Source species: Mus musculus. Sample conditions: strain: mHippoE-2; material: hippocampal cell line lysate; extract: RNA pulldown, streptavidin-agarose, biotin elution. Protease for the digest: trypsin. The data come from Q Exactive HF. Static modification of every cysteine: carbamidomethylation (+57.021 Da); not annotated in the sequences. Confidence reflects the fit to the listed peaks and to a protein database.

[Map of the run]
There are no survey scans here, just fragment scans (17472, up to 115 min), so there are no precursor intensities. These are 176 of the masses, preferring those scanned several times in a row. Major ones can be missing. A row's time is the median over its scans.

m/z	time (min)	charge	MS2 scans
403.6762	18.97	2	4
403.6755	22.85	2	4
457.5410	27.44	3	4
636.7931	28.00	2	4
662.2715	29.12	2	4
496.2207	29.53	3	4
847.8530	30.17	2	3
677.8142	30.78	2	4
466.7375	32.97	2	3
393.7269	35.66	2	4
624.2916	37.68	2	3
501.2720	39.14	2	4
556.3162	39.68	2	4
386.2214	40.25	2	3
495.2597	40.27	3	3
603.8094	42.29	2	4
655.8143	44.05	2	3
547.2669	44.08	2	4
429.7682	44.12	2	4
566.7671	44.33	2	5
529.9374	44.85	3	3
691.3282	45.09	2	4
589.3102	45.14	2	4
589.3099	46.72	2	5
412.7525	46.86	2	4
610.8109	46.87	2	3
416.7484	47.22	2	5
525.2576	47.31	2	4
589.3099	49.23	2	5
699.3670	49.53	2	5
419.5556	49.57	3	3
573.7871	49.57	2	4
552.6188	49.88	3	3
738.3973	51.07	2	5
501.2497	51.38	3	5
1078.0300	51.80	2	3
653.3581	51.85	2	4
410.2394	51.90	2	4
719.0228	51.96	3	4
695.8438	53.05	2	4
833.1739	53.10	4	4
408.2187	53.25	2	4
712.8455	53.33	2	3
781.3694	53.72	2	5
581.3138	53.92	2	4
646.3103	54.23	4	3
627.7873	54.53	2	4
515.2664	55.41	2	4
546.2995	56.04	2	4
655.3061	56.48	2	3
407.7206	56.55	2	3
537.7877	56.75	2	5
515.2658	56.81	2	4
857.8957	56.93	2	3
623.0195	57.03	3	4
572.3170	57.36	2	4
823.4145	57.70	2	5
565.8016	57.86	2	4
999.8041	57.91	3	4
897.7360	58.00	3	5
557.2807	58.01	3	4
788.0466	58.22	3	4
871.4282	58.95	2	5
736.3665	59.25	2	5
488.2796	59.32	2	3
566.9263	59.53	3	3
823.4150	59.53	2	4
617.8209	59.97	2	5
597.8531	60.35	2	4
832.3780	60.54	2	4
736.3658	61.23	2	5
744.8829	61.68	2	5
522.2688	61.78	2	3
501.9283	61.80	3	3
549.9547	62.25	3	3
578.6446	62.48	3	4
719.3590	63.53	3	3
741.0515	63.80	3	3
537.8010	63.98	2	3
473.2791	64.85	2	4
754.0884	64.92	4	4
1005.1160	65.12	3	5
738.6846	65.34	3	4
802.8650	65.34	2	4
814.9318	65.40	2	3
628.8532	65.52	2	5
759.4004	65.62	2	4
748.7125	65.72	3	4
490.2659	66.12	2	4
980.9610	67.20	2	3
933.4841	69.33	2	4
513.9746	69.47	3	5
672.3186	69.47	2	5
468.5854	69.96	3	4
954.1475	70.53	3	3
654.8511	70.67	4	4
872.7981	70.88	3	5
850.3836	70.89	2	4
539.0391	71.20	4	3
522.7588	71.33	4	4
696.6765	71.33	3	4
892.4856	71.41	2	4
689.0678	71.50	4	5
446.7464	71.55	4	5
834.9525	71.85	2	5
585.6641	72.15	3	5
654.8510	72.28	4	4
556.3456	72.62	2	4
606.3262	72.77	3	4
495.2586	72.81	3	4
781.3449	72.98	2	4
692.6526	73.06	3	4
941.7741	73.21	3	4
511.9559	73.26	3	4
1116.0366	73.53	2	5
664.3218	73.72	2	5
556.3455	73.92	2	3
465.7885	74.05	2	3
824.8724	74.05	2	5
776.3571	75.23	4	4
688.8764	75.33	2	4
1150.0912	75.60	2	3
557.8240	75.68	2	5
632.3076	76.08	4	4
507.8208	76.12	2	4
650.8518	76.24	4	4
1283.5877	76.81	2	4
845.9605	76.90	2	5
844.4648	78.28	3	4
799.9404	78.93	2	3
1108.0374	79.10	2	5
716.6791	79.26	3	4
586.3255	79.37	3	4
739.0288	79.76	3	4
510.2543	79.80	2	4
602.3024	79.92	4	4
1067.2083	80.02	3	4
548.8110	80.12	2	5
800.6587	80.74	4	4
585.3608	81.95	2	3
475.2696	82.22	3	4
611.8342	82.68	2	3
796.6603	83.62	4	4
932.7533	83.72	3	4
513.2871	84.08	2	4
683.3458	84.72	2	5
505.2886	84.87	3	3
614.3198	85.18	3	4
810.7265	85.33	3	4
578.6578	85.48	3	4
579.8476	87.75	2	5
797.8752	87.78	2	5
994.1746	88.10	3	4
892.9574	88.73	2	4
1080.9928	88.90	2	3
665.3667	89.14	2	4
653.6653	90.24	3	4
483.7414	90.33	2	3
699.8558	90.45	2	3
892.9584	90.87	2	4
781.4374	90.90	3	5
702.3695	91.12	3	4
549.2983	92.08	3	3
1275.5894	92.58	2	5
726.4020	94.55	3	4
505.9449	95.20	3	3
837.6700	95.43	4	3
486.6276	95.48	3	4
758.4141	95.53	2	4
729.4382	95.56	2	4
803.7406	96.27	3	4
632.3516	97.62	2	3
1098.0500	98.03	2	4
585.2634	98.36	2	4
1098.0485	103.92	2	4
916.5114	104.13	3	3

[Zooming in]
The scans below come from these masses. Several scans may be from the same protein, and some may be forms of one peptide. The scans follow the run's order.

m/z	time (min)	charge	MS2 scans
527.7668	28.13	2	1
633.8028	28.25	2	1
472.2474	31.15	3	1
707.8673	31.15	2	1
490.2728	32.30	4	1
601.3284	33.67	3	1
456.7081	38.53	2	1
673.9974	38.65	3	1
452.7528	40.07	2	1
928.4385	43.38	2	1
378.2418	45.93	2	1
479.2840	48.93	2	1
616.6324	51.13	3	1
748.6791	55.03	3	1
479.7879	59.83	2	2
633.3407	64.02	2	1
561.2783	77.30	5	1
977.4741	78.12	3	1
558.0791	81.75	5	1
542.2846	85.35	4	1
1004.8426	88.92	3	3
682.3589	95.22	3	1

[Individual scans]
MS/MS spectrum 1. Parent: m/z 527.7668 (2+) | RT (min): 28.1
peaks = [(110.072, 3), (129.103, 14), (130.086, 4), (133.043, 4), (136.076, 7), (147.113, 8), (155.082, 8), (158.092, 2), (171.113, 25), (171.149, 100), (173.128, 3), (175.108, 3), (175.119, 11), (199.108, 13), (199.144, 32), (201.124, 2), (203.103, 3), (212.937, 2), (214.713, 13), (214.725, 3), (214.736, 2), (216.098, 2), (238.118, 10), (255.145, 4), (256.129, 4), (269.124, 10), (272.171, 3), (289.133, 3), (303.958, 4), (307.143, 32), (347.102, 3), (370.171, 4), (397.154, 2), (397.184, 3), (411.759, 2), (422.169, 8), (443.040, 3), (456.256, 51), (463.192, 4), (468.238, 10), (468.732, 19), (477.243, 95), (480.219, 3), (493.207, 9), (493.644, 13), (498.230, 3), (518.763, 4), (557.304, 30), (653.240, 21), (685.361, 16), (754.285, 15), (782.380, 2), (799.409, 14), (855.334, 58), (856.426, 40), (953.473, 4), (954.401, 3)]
Peptide call: TPGNQTPSPR
Probability: 99%
Protein: Probable ATP-dependent RNA helicase DDX20 (Ddx20, Q9JJY4)
Interpreted peaks: y(9)++ (477.243), y(4) (456.256), y(8) (856.426), y(5) (557.304), a(2) (171.113), y(9)-NH3++ (468.732), y(6) (685.361), y(7) (799.409), b(2) (199.108), y(1) (175.119), b(3)-H2O (238.118), y(9)-H2O++ (468.238), internal PGN (269.124), internal PG (155.082), p-H2O++ (518.763), b(3) (256.129), b(4) (370.171), y(9) (953.473), y(2)-NH3 (255.145), internal PGNQ (397.184), y(2) (272.171), b(5)-H2O (480.219), b(5) (498.230), y(7)-NH3 (782.380), y(1)-NH3 (158.092)
Apparently also in the isolation window: VVTTCADCK (2+, m/z 527.24): y(1) (147.113), b(2) (199.144), y(2) (307.143), y(3) (422.169), y(4) (493.207), y(5) (653.240), y(6) (754.285), y(7) (855.334), y(8) (954.401)

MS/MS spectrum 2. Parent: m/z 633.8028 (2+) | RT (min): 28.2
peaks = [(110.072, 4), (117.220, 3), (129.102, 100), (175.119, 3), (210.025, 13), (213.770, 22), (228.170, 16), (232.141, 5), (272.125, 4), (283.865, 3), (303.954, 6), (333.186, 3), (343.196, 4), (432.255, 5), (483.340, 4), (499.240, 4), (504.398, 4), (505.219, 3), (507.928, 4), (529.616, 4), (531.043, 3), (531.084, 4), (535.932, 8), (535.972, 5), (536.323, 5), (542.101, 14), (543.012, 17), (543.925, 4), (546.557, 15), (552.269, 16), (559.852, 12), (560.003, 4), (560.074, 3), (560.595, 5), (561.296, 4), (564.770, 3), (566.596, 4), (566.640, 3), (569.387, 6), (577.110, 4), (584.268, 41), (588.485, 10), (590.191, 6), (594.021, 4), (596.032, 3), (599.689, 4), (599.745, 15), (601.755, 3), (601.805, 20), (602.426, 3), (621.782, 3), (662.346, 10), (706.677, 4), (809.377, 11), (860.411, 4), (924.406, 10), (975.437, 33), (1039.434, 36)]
Peptide call: VKDDM[+15.9949]TEVTGR
Probability: 99%
Protein: Protein argonaute-1 (Ago1, Q8CJG1)
Interpreted peaks: y(10)++ (584.268), y(9) (1039.434), y(9)-CH4SO (975.437), p-CH4SO++ (601.805), y(10)-CH4SO++ (552.269), b(2) (228.170), y(7) (809.377), y(8) (924.406), y(6) (662.346), y(4) (432.255), y(2) (232.141), y(5) (561.296), y(8)-CH4SO (860.411), b(3) (343.196), y(3) (333.186), y(1) (175.119)

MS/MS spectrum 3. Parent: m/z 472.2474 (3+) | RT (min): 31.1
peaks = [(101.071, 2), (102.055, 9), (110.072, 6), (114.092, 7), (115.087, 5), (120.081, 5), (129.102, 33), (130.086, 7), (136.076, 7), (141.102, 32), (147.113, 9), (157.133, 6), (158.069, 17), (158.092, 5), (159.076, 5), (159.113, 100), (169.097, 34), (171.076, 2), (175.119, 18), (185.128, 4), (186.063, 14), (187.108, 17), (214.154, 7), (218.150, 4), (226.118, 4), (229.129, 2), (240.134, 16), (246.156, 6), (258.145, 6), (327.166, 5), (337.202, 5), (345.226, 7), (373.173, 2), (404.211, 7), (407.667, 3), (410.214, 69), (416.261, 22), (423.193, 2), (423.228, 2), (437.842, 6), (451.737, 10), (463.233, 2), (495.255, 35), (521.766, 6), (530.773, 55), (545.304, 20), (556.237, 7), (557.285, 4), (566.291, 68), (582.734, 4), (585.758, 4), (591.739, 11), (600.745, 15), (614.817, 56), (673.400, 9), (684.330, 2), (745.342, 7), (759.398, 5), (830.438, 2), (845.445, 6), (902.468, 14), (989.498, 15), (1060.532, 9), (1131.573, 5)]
Peptide call: SVPAASGGDKEAVAR
Probability: 99%
Protein: Neurabin-2 (Ppp1r9b, Q6R891)
Interpreted peaks: a(2) (159.113), y(13)+++ (410.214), y(12)++ (566.291), y(13)++ (614.817), y(11)++ (530.773), y(10)++ (495.255), b(2)-H2O (169.097), y(4) (416.261), y(5) (545.304), y(1) (175.119), b(2) (187.108), internal PAA (240.134), y(10) (989.498), y(9) (902.468), y(9)++ (451.737), immonium E (102.055), y(11) (1060.532), y(6) (673.400), y(3) (345.226), internal KE (258.145), y(2) (246.156), y(11)-H2O++ (521.766), y(8) (845.445), y(12) (1131.573), y(6)++ (337.202), internal PAAS (327.166), internal AS (159.076), y(1)-NH3 (158.092), y(12)-H2O++ (557.285), internal DKE (373.173), y(8)++ (423.228), y(2)-NH3 (229.129)

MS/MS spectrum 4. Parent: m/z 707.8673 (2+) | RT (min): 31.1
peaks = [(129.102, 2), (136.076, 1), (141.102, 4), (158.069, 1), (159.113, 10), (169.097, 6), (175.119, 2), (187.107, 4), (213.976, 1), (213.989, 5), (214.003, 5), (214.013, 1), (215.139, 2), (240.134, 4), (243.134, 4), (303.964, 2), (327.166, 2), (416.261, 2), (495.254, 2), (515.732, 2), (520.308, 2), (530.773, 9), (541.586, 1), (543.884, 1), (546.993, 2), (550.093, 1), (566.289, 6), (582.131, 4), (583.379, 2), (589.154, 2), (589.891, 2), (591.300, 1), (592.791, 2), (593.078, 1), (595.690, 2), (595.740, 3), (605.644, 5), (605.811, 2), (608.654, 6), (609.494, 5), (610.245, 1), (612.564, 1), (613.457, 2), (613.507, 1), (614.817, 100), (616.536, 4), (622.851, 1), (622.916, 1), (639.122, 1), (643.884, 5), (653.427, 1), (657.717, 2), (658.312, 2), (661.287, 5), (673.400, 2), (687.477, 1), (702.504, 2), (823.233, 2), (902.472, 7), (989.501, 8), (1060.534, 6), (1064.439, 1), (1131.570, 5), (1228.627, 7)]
Same neutral mass as scan 3, at another charge and at about the same time. The peaks in common include that scan's y(9), y(10), y(10)++, y(11), y(11)++, y(12), y(12)++ and y(13)++.
Peptide call: SVPAASGGDKEAVAR
Probability: 99%
Protein: Neurabin-2 (Ppp1r9b, Q6R891)
Interpreted peaks: y(13)++ (614.817), a(2) (159.113), y(11)++ (530.773), y(10) (989.501), y(13) (1228.627), y(9) (902.472), y(12)++ (566.289), y(11) (1060.534), b(2)-H2O (169.097), y(12) (1131.570), b(2) (187.107), internal PAA (240.134), y(1) (175.119), internal PAAS (327.166), y(10)++ (495.254), y(13)-H2O++ (605.811), y(4) (416.261), y(6) (673.400)

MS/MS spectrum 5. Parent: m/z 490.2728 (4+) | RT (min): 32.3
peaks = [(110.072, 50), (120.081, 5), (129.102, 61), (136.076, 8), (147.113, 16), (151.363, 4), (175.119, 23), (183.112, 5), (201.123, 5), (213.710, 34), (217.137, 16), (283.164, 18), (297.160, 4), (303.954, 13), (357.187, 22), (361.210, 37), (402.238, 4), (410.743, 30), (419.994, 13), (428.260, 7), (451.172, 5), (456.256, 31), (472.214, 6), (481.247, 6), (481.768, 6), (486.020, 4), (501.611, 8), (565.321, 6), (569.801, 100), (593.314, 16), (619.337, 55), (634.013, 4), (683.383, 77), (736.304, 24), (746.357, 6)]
Peptide call: RAEVHKVPRPENEQLR
Probability: 90%
Protein: Protein LSM14 homolog A (Lsm14a, Q8K2F8)
Interpreted peaks: y(9)++ (569.801), y(11)++ (683.383), y(10)++ (619.337), immonium H (110.072), b(6)++ (361.210), b(4) (456.256), b(7)++ (410.743), y(1) (175.119), b(3) (357.187), b(5) (593.314), y(12)+++ (501.611), a(4) (428.260), a(5) (565.321), b(5)++ (297.160), p-NH3++++ (486.020)

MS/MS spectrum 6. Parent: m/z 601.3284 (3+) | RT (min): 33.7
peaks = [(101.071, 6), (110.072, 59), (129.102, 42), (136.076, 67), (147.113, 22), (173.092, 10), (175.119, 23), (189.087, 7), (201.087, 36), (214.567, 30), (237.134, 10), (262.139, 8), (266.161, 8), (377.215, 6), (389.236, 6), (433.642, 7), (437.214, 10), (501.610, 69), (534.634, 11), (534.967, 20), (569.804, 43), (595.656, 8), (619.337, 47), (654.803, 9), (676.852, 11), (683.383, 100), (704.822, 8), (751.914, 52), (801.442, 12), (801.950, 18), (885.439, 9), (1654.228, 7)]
Against scan 5, this peptide measures about 156.10 Da lighter. Shared peaks include that scan's y(1), y(9)++, y(10)++, y(11)++ and y(12)+++. Shifted by that mass: that scan's b(3) to 201.087 (b(2) here), b(5) to 437.214 (b(4) here).
Peptide call: AEVHKVPRPENEQLR
Probability: 99%
Protein: Protein LSM14 homolog A (Lsm14a, Q8K2F8)
Interpreted peaks: y(11)++ (683.383), y(12)+++ (501.610), immonium H (110.072), y(12)++ (751.914), y(10)++ (619.337), y(9)++ (569.804), b(2) (201.087), y(1) (175.119), y(13)+++ 13C (534.967), y(13)++ 13C (801.950), y(13)++ (801.442), y(13)+++ (534.634), b(4) (437.214), internal VH (237.134), a(2) (173.092), y(7) (885.439), p-NH3+++ (595.656), internal HK (266.161), immonium Q (101.071)

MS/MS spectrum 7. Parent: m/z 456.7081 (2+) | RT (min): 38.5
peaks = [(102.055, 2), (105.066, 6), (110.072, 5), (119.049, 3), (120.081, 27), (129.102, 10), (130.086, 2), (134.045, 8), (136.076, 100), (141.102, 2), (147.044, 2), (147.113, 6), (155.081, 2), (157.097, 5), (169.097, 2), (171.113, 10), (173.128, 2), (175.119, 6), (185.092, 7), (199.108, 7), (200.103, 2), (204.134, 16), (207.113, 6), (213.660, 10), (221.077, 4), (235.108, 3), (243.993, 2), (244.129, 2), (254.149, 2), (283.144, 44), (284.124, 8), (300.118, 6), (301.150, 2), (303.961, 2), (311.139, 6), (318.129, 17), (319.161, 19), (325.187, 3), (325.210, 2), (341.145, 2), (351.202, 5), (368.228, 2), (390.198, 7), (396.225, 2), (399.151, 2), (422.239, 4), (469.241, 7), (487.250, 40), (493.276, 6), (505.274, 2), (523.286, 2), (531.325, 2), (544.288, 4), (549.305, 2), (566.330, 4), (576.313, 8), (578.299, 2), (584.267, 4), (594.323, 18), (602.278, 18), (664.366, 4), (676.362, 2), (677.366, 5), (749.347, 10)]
Peptide call: YFDPAN[+0.9840]GK
Probability: 99%
Protein: Elongation factor 2 (Eef2, P58252)
Interpreted peaks: immonium Y (136.076), a(2) (283.144), y(5) (487.250), immonium F (120.081), y(3) (319.161), y(6) (602.278), y(2) (204.134), y(1)-H2O (129.102), y(7) (749.347), internal DPA (284.124), y(4) (390.198), y(1) (147.113), b(2) (311.139), y(6)-H2O (584.267), internal DPAN[+0.9840] (399.151), y(5)++ (244.129), y(1)-NH3 (130.086), internal PAN[+0.9840]G (341.145), internal PA-CO (141.102), internal PA (169.097), y(3)-H2O (301.150)

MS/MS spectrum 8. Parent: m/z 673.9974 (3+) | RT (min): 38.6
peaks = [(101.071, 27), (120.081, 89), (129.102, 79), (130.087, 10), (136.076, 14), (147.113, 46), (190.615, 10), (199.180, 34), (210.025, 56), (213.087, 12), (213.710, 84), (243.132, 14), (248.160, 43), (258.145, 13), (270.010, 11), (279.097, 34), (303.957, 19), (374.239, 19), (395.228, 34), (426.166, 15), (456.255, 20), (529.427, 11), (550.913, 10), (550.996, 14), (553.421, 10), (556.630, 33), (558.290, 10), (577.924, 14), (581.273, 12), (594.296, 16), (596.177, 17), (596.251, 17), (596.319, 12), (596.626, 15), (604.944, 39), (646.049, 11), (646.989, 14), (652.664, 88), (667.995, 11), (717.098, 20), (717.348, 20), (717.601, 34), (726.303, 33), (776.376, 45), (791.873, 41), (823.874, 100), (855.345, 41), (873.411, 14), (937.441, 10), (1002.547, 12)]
Peptide call: RRGDALIEM[+15.9949]ESEQDVQK
Probability: 90%
Protein: G-rich sequence factor 1 (Grsf1, Q8C5Q4)
Interpreted peaks: b(14)++ (823.874), p-CH4SO+++ (652.664), y(1)-H2O (129.102), y(1) (147.113), immonium Q (101.071), b(8)++ (456.255), y(3) (374.239), b(10)++ (594.296), b(15)++ (873.411), b(4)++ (243.132), y(2)-NH3 (258.145), p-H2O+++ (667.995), b(16)++ (937.441), y(1)-NH3 (130.087)

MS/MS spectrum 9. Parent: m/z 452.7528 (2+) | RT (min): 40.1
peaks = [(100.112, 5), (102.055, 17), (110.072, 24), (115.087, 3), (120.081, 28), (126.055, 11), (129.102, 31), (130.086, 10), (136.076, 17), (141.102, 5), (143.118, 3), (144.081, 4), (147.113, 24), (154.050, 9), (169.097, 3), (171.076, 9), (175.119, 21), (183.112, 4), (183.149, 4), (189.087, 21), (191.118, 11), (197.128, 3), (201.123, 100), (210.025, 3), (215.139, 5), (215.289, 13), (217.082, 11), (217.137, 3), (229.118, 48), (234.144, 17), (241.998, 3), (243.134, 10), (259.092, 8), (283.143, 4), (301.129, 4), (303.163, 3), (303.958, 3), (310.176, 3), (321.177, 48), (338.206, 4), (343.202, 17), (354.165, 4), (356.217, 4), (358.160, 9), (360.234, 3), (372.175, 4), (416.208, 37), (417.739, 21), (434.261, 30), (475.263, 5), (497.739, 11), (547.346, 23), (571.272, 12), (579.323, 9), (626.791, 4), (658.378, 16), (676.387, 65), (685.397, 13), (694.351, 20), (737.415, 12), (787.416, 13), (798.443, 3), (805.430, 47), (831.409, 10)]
Peptide call: VEEILSSK
Probability: 99%
Protein: Fatty acyl-CoA reductase 1 (Far1, Q922J9)
Interpreted peaks: a(2) (201.123), y(6) (676.387), b(2) (229.118), y(3) (321.177), y(7) (805.430), y(1)-H2O (129.102), y(4) (434.261), y(1) (147.113), y(5) (547.346), immonium E (102.055), y(2) (234.144), y(6)-H2O (658.378), y(7)-H2O (787.416), internal EI (243.134), y(1)-NH3 (130.086), b(3) (358.160), internal EE (259.092), internal EI-CO (215.139), internal EEI (372.175), internal EEI-H2O (354.165), internal EIL (356.217), internal EIL-H2O (338.206), y(3)-H2O (303.163)

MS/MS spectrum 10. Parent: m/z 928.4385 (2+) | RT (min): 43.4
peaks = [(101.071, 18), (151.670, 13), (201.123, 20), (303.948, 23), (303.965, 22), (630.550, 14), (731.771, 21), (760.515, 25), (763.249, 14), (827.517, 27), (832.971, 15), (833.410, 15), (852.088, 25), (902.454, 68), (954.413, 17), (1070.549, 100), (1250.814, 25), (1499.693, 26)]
Peptide call: DLQGGGEEPAPTGGASGDLK
Probability: 60%
Alternatives: none of these (40%)
Protein: DNA oxidative demethylase ALKBH2 (Alkbh2, Q6P6J4), if the peptide is right
Interpreted peaks: y(12) (1070.549), y(10) (902.454), y(17) (1499.693), a(2) (201.123), immonium Q (101.071), b(10) (954.413)

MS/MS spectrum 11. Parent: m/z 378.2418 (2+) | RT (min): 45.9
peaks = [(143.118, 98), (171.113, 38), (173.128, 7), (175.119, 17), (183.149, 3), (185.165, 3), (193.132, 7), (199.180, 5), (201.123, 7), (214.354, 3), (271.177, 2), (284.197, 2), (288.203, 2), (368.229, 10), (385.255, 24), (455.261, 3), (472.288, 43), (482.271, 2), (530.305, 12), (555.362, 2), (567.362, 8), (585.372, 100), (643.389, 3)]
Peptide call: AVLSPIR
Probability: 99%
Protein: Family with sequence similarity 98, member C (Fam98c, E9PYD1)
Interpreted peaks: y(5) (585.372), a(2) (143.118), y(4) (472.288), b(2) (171.113), y(3) (385.255), y(1) (175.119), y(3)-NH3 (368.229), y(5)-H2O (567.362), internal LS-CO (173.128), internal LS (201.123), y(4)-NH3 (455.261), b(3) (284.197), y(2) (288.203), y(2)-NH3 (271.177)

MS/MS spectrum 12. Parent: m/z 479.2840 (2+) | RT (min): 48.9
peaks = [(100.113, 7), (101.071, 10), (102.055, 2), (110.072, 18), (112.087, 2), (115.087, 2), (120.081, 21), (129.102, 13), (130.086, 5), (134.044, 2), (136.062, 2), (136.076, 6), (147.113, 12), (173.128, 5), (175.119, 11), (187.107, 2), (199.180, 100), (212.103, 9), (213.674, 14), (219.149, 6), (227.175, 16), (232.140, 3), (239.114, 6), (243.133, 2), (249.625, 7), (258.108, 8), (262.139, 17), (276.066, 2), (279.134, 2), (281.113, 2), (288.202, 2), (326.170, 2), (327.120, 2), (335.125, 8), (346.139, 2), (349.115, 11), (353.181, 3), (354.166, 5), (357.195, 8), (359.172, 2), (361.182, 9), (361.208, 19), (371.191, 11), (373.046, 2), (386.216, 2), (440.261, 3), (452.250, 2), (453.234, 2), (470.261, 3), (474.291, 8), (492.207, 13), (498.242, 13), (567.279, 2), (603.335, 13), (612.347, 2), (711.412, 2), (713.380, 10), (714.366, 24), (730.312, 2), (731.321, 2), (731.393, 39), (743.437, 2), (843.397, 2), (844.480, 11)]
Peptide call: LIQEIVDK
Probability: 99%
Protein: Fragile X messenger ribonucleoprotein 1 (Fmr1, P35922)
Interpreted peaks: a(2) (199.180), y(6) (731.393), y(6)-NH3 (714.366), y(3) (361.208), y(2) (262.139), b(2) (227.175), y(1)-H2O (129.102), y(5) (603.335), y(1) (147.113), internal IQE (371.191), y(7) (844.480), y(6)-H2O (713.380), immonium Q (101.071), y(4) (474.291), y(6)-H2O++ (357.195), internal QE (258.108), y(1)-NH3 (130.086), internal IQE-H2O (353.181), internal QEIV (470.261), immonium E (102.055), internal EI (243.133)

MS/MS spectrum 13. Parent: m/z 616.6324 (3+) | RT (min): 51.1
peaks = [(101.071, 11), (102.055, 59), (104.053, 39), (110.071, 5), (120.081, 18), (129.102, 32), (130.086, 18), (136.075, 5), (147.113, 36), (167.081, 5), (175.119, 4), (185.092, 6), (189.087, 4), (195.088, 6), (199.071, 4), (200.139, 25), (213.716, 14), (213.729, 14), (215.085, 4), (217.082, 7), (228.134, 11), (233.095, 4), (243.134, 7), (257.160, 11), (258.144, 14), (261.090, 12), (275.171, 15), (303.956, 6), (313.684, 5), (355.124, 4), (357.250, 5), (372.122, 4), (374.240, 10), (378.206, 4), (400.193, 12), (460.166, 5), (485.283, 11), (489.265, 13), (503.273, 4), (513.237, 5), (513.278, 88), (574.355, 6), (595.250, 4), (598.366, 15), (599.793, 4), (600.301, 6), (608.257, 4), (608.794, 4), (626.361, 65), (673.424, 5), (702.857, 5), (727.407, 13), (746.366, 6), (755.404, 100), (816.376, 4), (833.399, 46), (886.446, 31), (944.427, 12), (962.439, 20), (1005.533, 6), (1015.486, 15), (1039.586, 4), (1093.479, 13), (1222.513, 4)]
Peptide call: RGDALIEMESEQDVQK
Probability: 99%
Protein: G-rich sequence factor 1 (Grsf1, Q8C5Q4)
Interpreted peaks: b(7) (755.404), b(5) (513.278), b(6) (626.361), immonium E (102.055), y(7) (833.399), immonium M (104.053), y(1) (147.113), y(1)-H2O (129.102), b(8) (886.446), internal VQ-CO (200.139), y(8) (962.439), y(1)-NH3 (130.086), b(9) (1015.486), a(6) (598.366), y(2) (275.171), y(2)-NH3 (258.144), y(9) (1093.479), y(4) (489.265), a(7) (727.407), internal EM (261.090), b(4) (400.193), y(8)-H2O (944.427), y(2)-H2O (257.160), immonium Q (101.071), internal VQ (228.134), a(5) (485.283), y(3) (374.240), internal ES (217.082), internal IE (243.134), y(6) (746.366), y(5)-NH3 (600.301), b(6)++ (313.684), internal SEQD (460.166), internal EM-CO (233.095), internal ES-CO (189.087), internal ES-H2O (199.071), b(7)++ (378.206), y(7)-NH3 (816.376), y(10) (1222.513)

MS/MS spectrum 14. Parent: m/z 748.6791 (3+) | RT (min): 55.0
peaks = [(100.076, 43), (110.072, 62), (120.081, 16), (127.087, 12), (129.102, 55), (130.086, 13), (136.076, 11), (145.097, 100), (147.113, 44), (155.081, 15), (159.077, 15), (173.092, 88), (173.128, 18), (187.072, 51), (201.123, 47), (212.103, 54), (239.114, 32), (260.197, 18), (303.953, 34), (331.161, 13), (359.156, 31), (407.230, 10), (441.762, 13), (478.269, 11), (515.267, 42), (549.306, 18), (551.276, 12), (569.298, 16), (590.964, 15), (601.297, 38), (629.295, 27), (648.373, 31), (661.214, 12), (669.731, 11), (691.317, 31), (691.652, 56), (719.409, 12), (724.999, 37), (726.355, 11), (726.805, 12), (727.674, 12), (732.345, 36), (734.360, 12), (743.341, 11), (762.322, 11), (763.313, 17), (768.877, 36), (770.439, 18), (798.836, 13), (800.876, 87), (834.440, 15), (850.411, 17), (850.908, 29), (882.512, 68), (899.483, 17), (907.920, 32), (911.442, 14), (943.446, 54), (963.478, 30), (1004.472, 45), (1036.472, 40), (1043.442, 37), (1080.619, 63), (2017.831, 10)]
Peptide call: ATGEADVHFDTHEDAVAAM[+15.9949]LK
Probability: 99%
Protein: G-rich sequence factor 1 (Grsf1, Q8C5Q4)
Interpreted peaks: a(2) (145.097), b(2) (173.092), y(14)++ (800.876), immonium H (110.072), y(19)+++ 13C (691.652), y(1)-H2O (129.102), b(3)-H2O (212.103), y(17)++ (943.446), internal GE (187.072), y(19)-CH4SO++ (1004.472), y(1) (147.113), y(19)++ (1036.472), y(11)++ (601.297), y(20)+++ (724.999), b(10) (1043.442), y(14)-CH4SO++ (768.877), y(13)++ (732.345), y(16)++ (907.920), internal TH (239.114), y(19)+++ (691.317), b(4) (359.156), y(6) (648.373), y(9) (963.478), y(15)++ 13C (850.908), y(8)-CH4SO (770.439), y(5) (549.306), y(2) (260.197), y(9)-CH4SO (899.483), y(15)++ (850.411), b(14)++ (763.313), y(11)-CH4SO++ (569.298), immonium F (120.081), y(8) (834.440), internal TG (159.077), b(2)-H2O (155.081), y(17)-CH4SO++ (911.442), y(1)-NH3 (130.086), b(15)++ (798.836), a(4) (331.161), y(7) (719.409), y(4) (478.269), y(3) (407.230)

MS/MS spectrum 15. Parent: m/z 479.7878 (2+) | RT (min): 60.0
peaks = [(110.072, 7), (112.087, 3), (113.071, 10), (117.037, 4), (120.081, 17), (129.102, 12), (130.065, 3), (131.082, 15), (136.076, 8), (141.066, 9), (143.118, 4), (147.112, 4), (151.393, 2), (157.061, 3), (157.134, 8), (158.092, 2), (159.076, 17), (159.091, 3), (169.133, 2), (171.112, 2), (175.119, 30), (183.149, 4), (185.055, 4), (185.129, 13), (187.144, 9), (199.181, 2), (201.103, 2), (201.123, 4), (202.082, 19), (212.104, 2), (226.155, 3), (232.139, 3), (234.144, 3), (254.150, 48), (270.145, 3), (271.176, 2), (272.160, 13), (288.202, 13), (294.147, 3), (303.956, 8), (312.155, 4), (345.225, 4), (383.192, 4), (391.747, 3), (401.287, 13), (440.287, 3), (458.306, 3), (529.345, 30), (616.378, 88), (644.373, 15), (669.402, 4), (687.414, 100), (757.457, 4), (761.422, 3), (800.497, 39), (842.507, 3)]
Peptide call: GTLASQLLR
Probability: 99%
Protein: Family with sequence similarity 98, member C (Fam98c, E9PYD1)
Interpreted peaks: y(6) (687.414), y(5) (616.378), b(3)-H2O (254.150), y(7) (800.497), y(4) (529.345), y(1) (175.119), b(2) (159.076), a(2) (131.082), y(3) (401.287), y(2) (288.202), b(3) (272.160), internal LA (185.129), b(2)-H2O (141.066), internal LA-CO (157.134), y(6)-H2O (669.402), y(7)-H2O++ (391.747), immonium R-NH3 (112.087), y(2)-NH3 (271.176), y(1)-NH3 (158.092)

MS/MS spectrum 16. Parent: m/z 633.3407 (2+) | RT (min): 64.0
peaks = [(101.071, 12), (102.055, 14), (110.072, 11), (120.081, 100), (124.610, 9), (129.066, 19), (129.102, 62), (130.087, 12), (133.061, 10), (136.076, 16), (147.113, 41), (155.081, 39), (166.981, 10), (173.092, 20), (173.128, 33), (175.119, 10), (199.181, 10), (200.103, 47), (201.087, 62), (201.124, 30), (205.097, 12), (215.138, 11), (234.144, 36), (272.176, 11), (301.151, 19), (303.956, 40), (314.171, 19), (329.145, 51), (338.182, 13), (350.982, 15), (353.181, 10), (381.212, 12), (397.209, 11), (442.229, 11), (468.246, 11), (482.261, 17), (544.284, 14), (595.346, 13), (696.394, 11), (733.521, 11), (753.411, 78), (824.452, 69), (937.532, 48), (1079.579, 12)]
Peptide call: GAAELAGTLTFSK
Probability: 99%
Protein: Zinc finger protein 385A (Znf385a, Q8VD12)
Interpreted peaks: immonium F (120.081), y(7) (753.411), y(8) (824.452), y(1)-H2O (129.102), internal AE (201.087), b(4) (329.145), y(9) (937.532), b(3) (200.103), y(1) (147.113), y(2) (234.144), internal AE-CO (173.092), b(2) (129.066), a(4) (301.151), internal AEL (314.171), y(4) (482.261), immonium E (102.055), y(5) (595.346), y(1)-NH3 (130.087), y(3) (381.212), a(2) (101.071), y(6) (696.394), b(5) (442.229), internal TL (215.138)

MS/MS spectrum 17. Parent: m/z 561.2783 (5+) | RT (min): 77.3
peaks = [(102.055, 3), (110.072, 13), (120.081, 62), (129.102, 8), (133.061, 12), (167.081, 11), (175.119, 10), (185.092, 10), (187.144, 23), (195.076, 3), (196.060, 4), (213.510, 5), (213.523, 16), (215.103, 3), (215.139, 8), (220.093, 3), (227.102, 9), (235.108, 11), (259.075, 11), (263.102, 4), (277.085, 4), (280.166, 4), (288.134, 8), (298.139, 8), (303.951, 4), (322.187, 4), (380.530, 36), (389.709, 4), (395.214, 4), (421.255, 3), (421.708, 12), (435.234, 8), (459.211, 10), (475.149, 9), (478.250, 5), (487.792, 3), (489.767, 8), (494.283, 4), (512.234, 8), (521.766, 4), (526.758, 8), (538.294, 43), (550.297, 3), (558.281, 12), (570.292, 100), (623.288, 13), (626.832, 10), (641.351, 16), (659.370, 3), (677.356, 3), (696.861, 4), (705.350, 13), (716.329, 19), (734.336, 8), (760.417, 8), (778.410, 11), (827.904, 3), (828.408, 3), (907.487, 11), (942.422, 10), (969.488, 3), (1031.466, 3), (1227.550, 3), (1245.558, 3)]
Peptide call: EM[+15.9949]SEKLPEAVDFGTLPSLHFVHM[+15.9949]R
Probability: 99%
Protein: G-rich sequence factor 1 (Grsf1, Q8C5Q4)
Interpreted peaks: y(9)++ (570.292), immonium F (120.081), y(9)-CH4SO++ (538.294), y(9)+++ (380.530), internal TL-CO (187.144), b(6)-H2O (716.329), y(5)-CH4SO (641.351), b(11)++ (623.288), immonium H (110.072), y(5) (705.350), y(6)++ (421.708), y(4) (558.281), internal PS-H2O (167.081), y(6)-CH4SO (778.410), internal DF-CO (235.108), b(2)-H2O (259.075), y(1) (175.119), b(8)-H2O (942.422), y(3) (459.211), y(10)++ (626.832), internal PS (185.092), internal PE (227.102), b(4)-H2O (475.149), internal TL (215.139), internal PEAVD (512.234), internal PSLH (435.234), y(8)-CH4SO++ (489.767), internal PEA (298.139), b(6) (734.336), y(7)++ (478.250), y(6)-CH4SO++ (389.709), y(8)++ (521.766), y(12)-H2O++ (696.861), y(4)-CH4SO (494.283), b(2) (277.085), y(3)-CH4SO (395.214), internal DF (263.102), internal VD (215.103), y(14)-NH3++ (828.408), b(11) (1245.558), a(1) (102.055), b(11)-H2O (1227.550), y(14)-H2O++ (827.904), b(9) (1031.466), y(11)++ (677.356)

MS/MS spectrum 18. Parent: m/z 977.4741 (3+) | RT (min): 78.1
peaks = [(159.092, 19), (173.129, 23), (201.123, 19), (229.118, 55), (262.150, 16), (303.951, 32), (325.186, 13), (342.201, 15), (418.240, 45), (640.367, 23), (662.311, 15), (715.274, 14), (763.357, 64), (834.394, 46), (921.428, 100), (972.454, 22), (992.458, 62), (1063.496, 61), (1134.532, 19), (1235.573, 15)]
Peptide call: EVLPLNITTPEETEETAAASATEDGVSR
Probability: 90%
Protein: Protein Spindly (Spdl1, Q923A2)
Interpreted peaks: y(9) (921.428), y(7) (763.357), y(10) (992.458), y(11) (1063.496), b(2) (229.118), y(8) (834.394), y(4) (418.240), internal PLNITT (640.367), a(2) (201.123), y(12) (1134.532), y(2) (262.150), y(13) (1235.573), b(3) (342.201), y(6) (662.311), internal PEETEE (715.274), internal PLN (325.186)

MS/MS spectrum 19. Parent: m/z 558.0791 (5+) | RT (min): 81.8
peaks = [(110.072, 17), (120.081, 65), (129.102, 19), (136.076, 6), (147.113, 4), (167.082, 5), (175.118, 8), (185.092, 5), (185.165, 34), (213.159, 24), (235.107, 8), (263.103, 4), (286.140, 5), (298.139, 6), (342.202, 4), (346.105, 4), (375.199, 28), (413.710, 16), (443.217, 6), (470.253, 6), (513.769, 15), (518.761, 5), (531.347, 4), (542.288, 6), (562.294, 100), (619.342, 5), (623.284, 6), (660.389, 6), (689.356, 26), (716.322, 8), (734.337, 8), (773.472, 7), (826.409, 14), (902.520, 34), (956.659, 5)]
Compared with scan 17, this peptide measures about 16.00 Da lighter. Recurring here: that scan's b(6), b(11)++ and y(1). Shifted by that mass, divided by the ion's charge: that scan's y(3) to 443.217, y(4) to 542.288, y(5) to 689.356, y(6)++ to 413.710, y(7)++ to 470.253.
Peptide call: EM[+15.9949]SEKLPEAVDFGTLPSLHFVHMR
Probability: 90%
Protein: G-rich sequence factor 1 (Grsf1, Q8C5Q4)
Interpreted peaks: y(9)++ (562.294), immonium F (120.081), y(9)+++ (375.199), y(5) (689.356), immonium H (110.072), y(6)++ (413.710), y(8)++ (513.769), y(6) (826.409), b(6)-H2O (716.322), b(6) (734.337), y(1) (175.118), internal DF-CO (235.107), y(7)++ (470.253), y(3) (443.217), y(4) (542.288), internal PEA (298.139), b(11)++ (623.284), internal AVD (286.140), internal PS-H2O (167.082), internal PS (185.092), b(3)-H2O (346.105), internal DF (263.103)

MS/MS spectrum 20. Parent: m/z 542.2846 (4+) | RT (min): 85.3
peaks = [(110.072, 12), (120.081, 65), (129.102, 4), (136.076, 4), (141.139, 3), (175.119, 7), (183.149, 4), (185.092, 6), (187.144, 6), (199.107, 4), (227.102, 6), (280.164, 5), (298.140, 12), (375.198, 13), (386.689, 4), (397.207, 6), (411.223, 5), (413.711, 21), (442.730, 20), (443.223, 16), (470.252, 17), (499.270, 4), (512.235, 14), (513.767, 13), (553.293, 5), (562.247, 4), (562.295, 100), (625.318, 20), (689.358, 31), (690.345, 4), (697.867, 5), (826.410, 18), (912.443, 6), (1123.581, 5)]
Relative to scan 19, the neutral mass is about 620.25 Da lighter. Shared peaks include scan 19's y(1), y(5), y(6), y(6)++, y(7)++, y(8)++, y(9)++ and y(9)+++.
Peptide call: LPEAVDFGTLPSLHFVHMR
Probability: 99%
Protein: G-rich sequence factor 1 (Grsf1, Q8C5Q4)
Interpreted peaks: y(9)++ (562.295), immonium F (120.081), y(5) (689.358), y(6)++ (413.711), b(6) (625.318), y(6) (826.410), y(7)++ (470.252), internal PEAVD (512.235), y(9)+++ (375.198), y(8)++ (513.767), internal PEA (298.140), immonium H (110.072), y(1) (175.119), b(9)-H2O (912.443), internal PE (227.102), internal PS (185.092), internal PEAV (397.207), y(9) (1123.581), b(4) (411.223), y(9)-H2O++ (553.293), y(12)++ (697.867), a(2) (183.149), internal PE-CO (199.107)

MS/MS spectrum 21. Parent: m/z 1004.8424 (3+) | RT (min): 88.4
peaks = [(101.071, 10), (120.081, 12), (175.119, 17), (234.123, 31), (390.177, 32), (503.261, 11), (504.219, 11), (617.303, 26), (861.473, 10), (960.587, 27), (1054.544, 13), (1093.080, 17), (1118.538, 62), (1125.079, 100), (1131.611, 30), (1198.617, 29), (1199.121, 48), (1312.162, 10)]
Peptide call: NFQNIFPPSATLHLSNIPPSVTM[+15.9949]DDLK
Probability: 60%
Alternatives: none of these (40%)
Protein: Polypyrimidine tract-binding protein 3 (Ptbp3, Q8BHD7), if the peptide is right
Interpreted peaks: y(21)++ (1125.079), y(10) (1118.538), y(22)++ 13C (1199.121), b(3) (390.177), a(2) (234.123), y(22)++ (1198.617), b(5) (617.303), y(21)-CH4SO++ (1093.080), y(10)-CH4SO (1054.544), immonium F (120.081), internal FQNI (503.261), b(4) (504.219), immonium Q (101.071), y(24)++ (1312.162)

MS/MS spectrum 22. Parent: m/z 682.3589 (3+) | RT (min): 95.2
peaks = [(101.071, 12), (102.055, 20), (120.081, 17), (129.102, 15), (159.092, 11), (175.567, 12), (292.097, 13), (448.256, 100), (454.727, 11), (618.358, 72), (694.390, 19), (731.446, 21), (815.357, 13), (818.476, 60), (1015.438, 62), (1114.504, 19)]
Peptide call: IPCDVTEAEVISLGLPFGK
Probability: 90%
Protein: Polypyrimidine tract-binding protein 3 (Ptbp3, Q8BHD7)
Interpreted peaks: y(4) (448.256), y(6) (618.358), b(9) (1015.438), y(8) (818.476), y(7) (731.446), immonium E (102.055), b(10) (1114.504), immonium F (120.081), y(1)-H2O (129.102), b(7) (815.357)

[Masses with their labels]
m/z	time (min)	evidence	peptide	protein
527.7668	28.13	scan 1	TPGNQTPSPR	Ddx20
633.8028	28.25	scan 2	VKDDM[+15.9949]TEVTGR	Ago1
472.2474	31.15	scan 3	SVPAASGGDKEAVAR	Ppp1r9b
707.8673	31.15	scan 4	SVPAASGGDKEAVAR	Ppp1r9b
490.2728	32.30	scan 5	RAEVHKVPRPENEQLR	Lsm14a
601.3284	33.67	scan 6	AEVHKVPRPENEQLR	Lsm14a
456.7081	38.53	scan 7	YFDPAN[+0.9840]GK	Eef2
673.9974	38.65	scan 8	RRGDALIEM[+15.9949]ESEQDVQK	Grsf1
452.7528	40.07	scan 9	VEEILSSK	Far1
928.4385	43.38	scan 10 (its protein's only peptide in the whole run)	DLQGGGEEPAPTGGASGDLK (uncertain)	Alkbh2, if the peptide is right (rests on one peptide)
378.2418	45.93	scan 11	AVLSPIR	Fam98c
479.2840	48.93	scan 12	LIQEIVDK	Fmr1
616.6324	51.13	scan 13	RGDALIEMESEQDVQK	Grsf1
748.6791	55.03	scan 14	ATGEADVHFDTHEDAVAAM[+15.9949]LK	Grsf1
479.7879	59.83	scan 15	GTLASQLLR	Fam98c
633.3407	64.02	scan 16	GAAELAGTLTFSK	Znf385a
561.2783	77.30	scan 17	EM[+15.9949]SEKLPEAVDFGTLPSLHFVHM[+15.9949]R	Grsf1
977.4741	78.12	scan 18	EVLPLNITTPEETEETAAASATEDGVSR	Spdl1
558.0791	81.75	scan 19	EM[+15.9949]SEKLPEAVDFGTLPSLHFVHMR	Grsf1
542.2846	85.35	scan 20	LPEAVDFGTLPSLHFVHMR	Grsf1
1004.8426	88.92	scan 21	NFQNIFPPSATLHLSNIPPSVTM[+15.9949]DDLK (uncertain)	Ptbp3, if the peptide is right
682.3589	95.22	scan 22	IPCDVTEAEVISLGLPFGK	Ptbp3

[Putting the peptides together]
- Scans 5 and 6: 2 peptides of Protein LSM14 homolog A (Lsm14a, Q8K2F8). These scans cover residues 238-253 of its 462 residues.
- Scans 8, 13, 14, 17, 19 and 20: 5 peptides of G-rich sequence factor 1 (Grsf1, Q8C5Q4). These scans cover residues 191-207, 382-405 and 438-458 of its 479 residues.
- Scans 11 and 15: 2 peptides of Family with sequence similarity 98, member C (Fam98c, E9PYD1). These scans cover residues 163-171 and 249-255 of its 344 residues.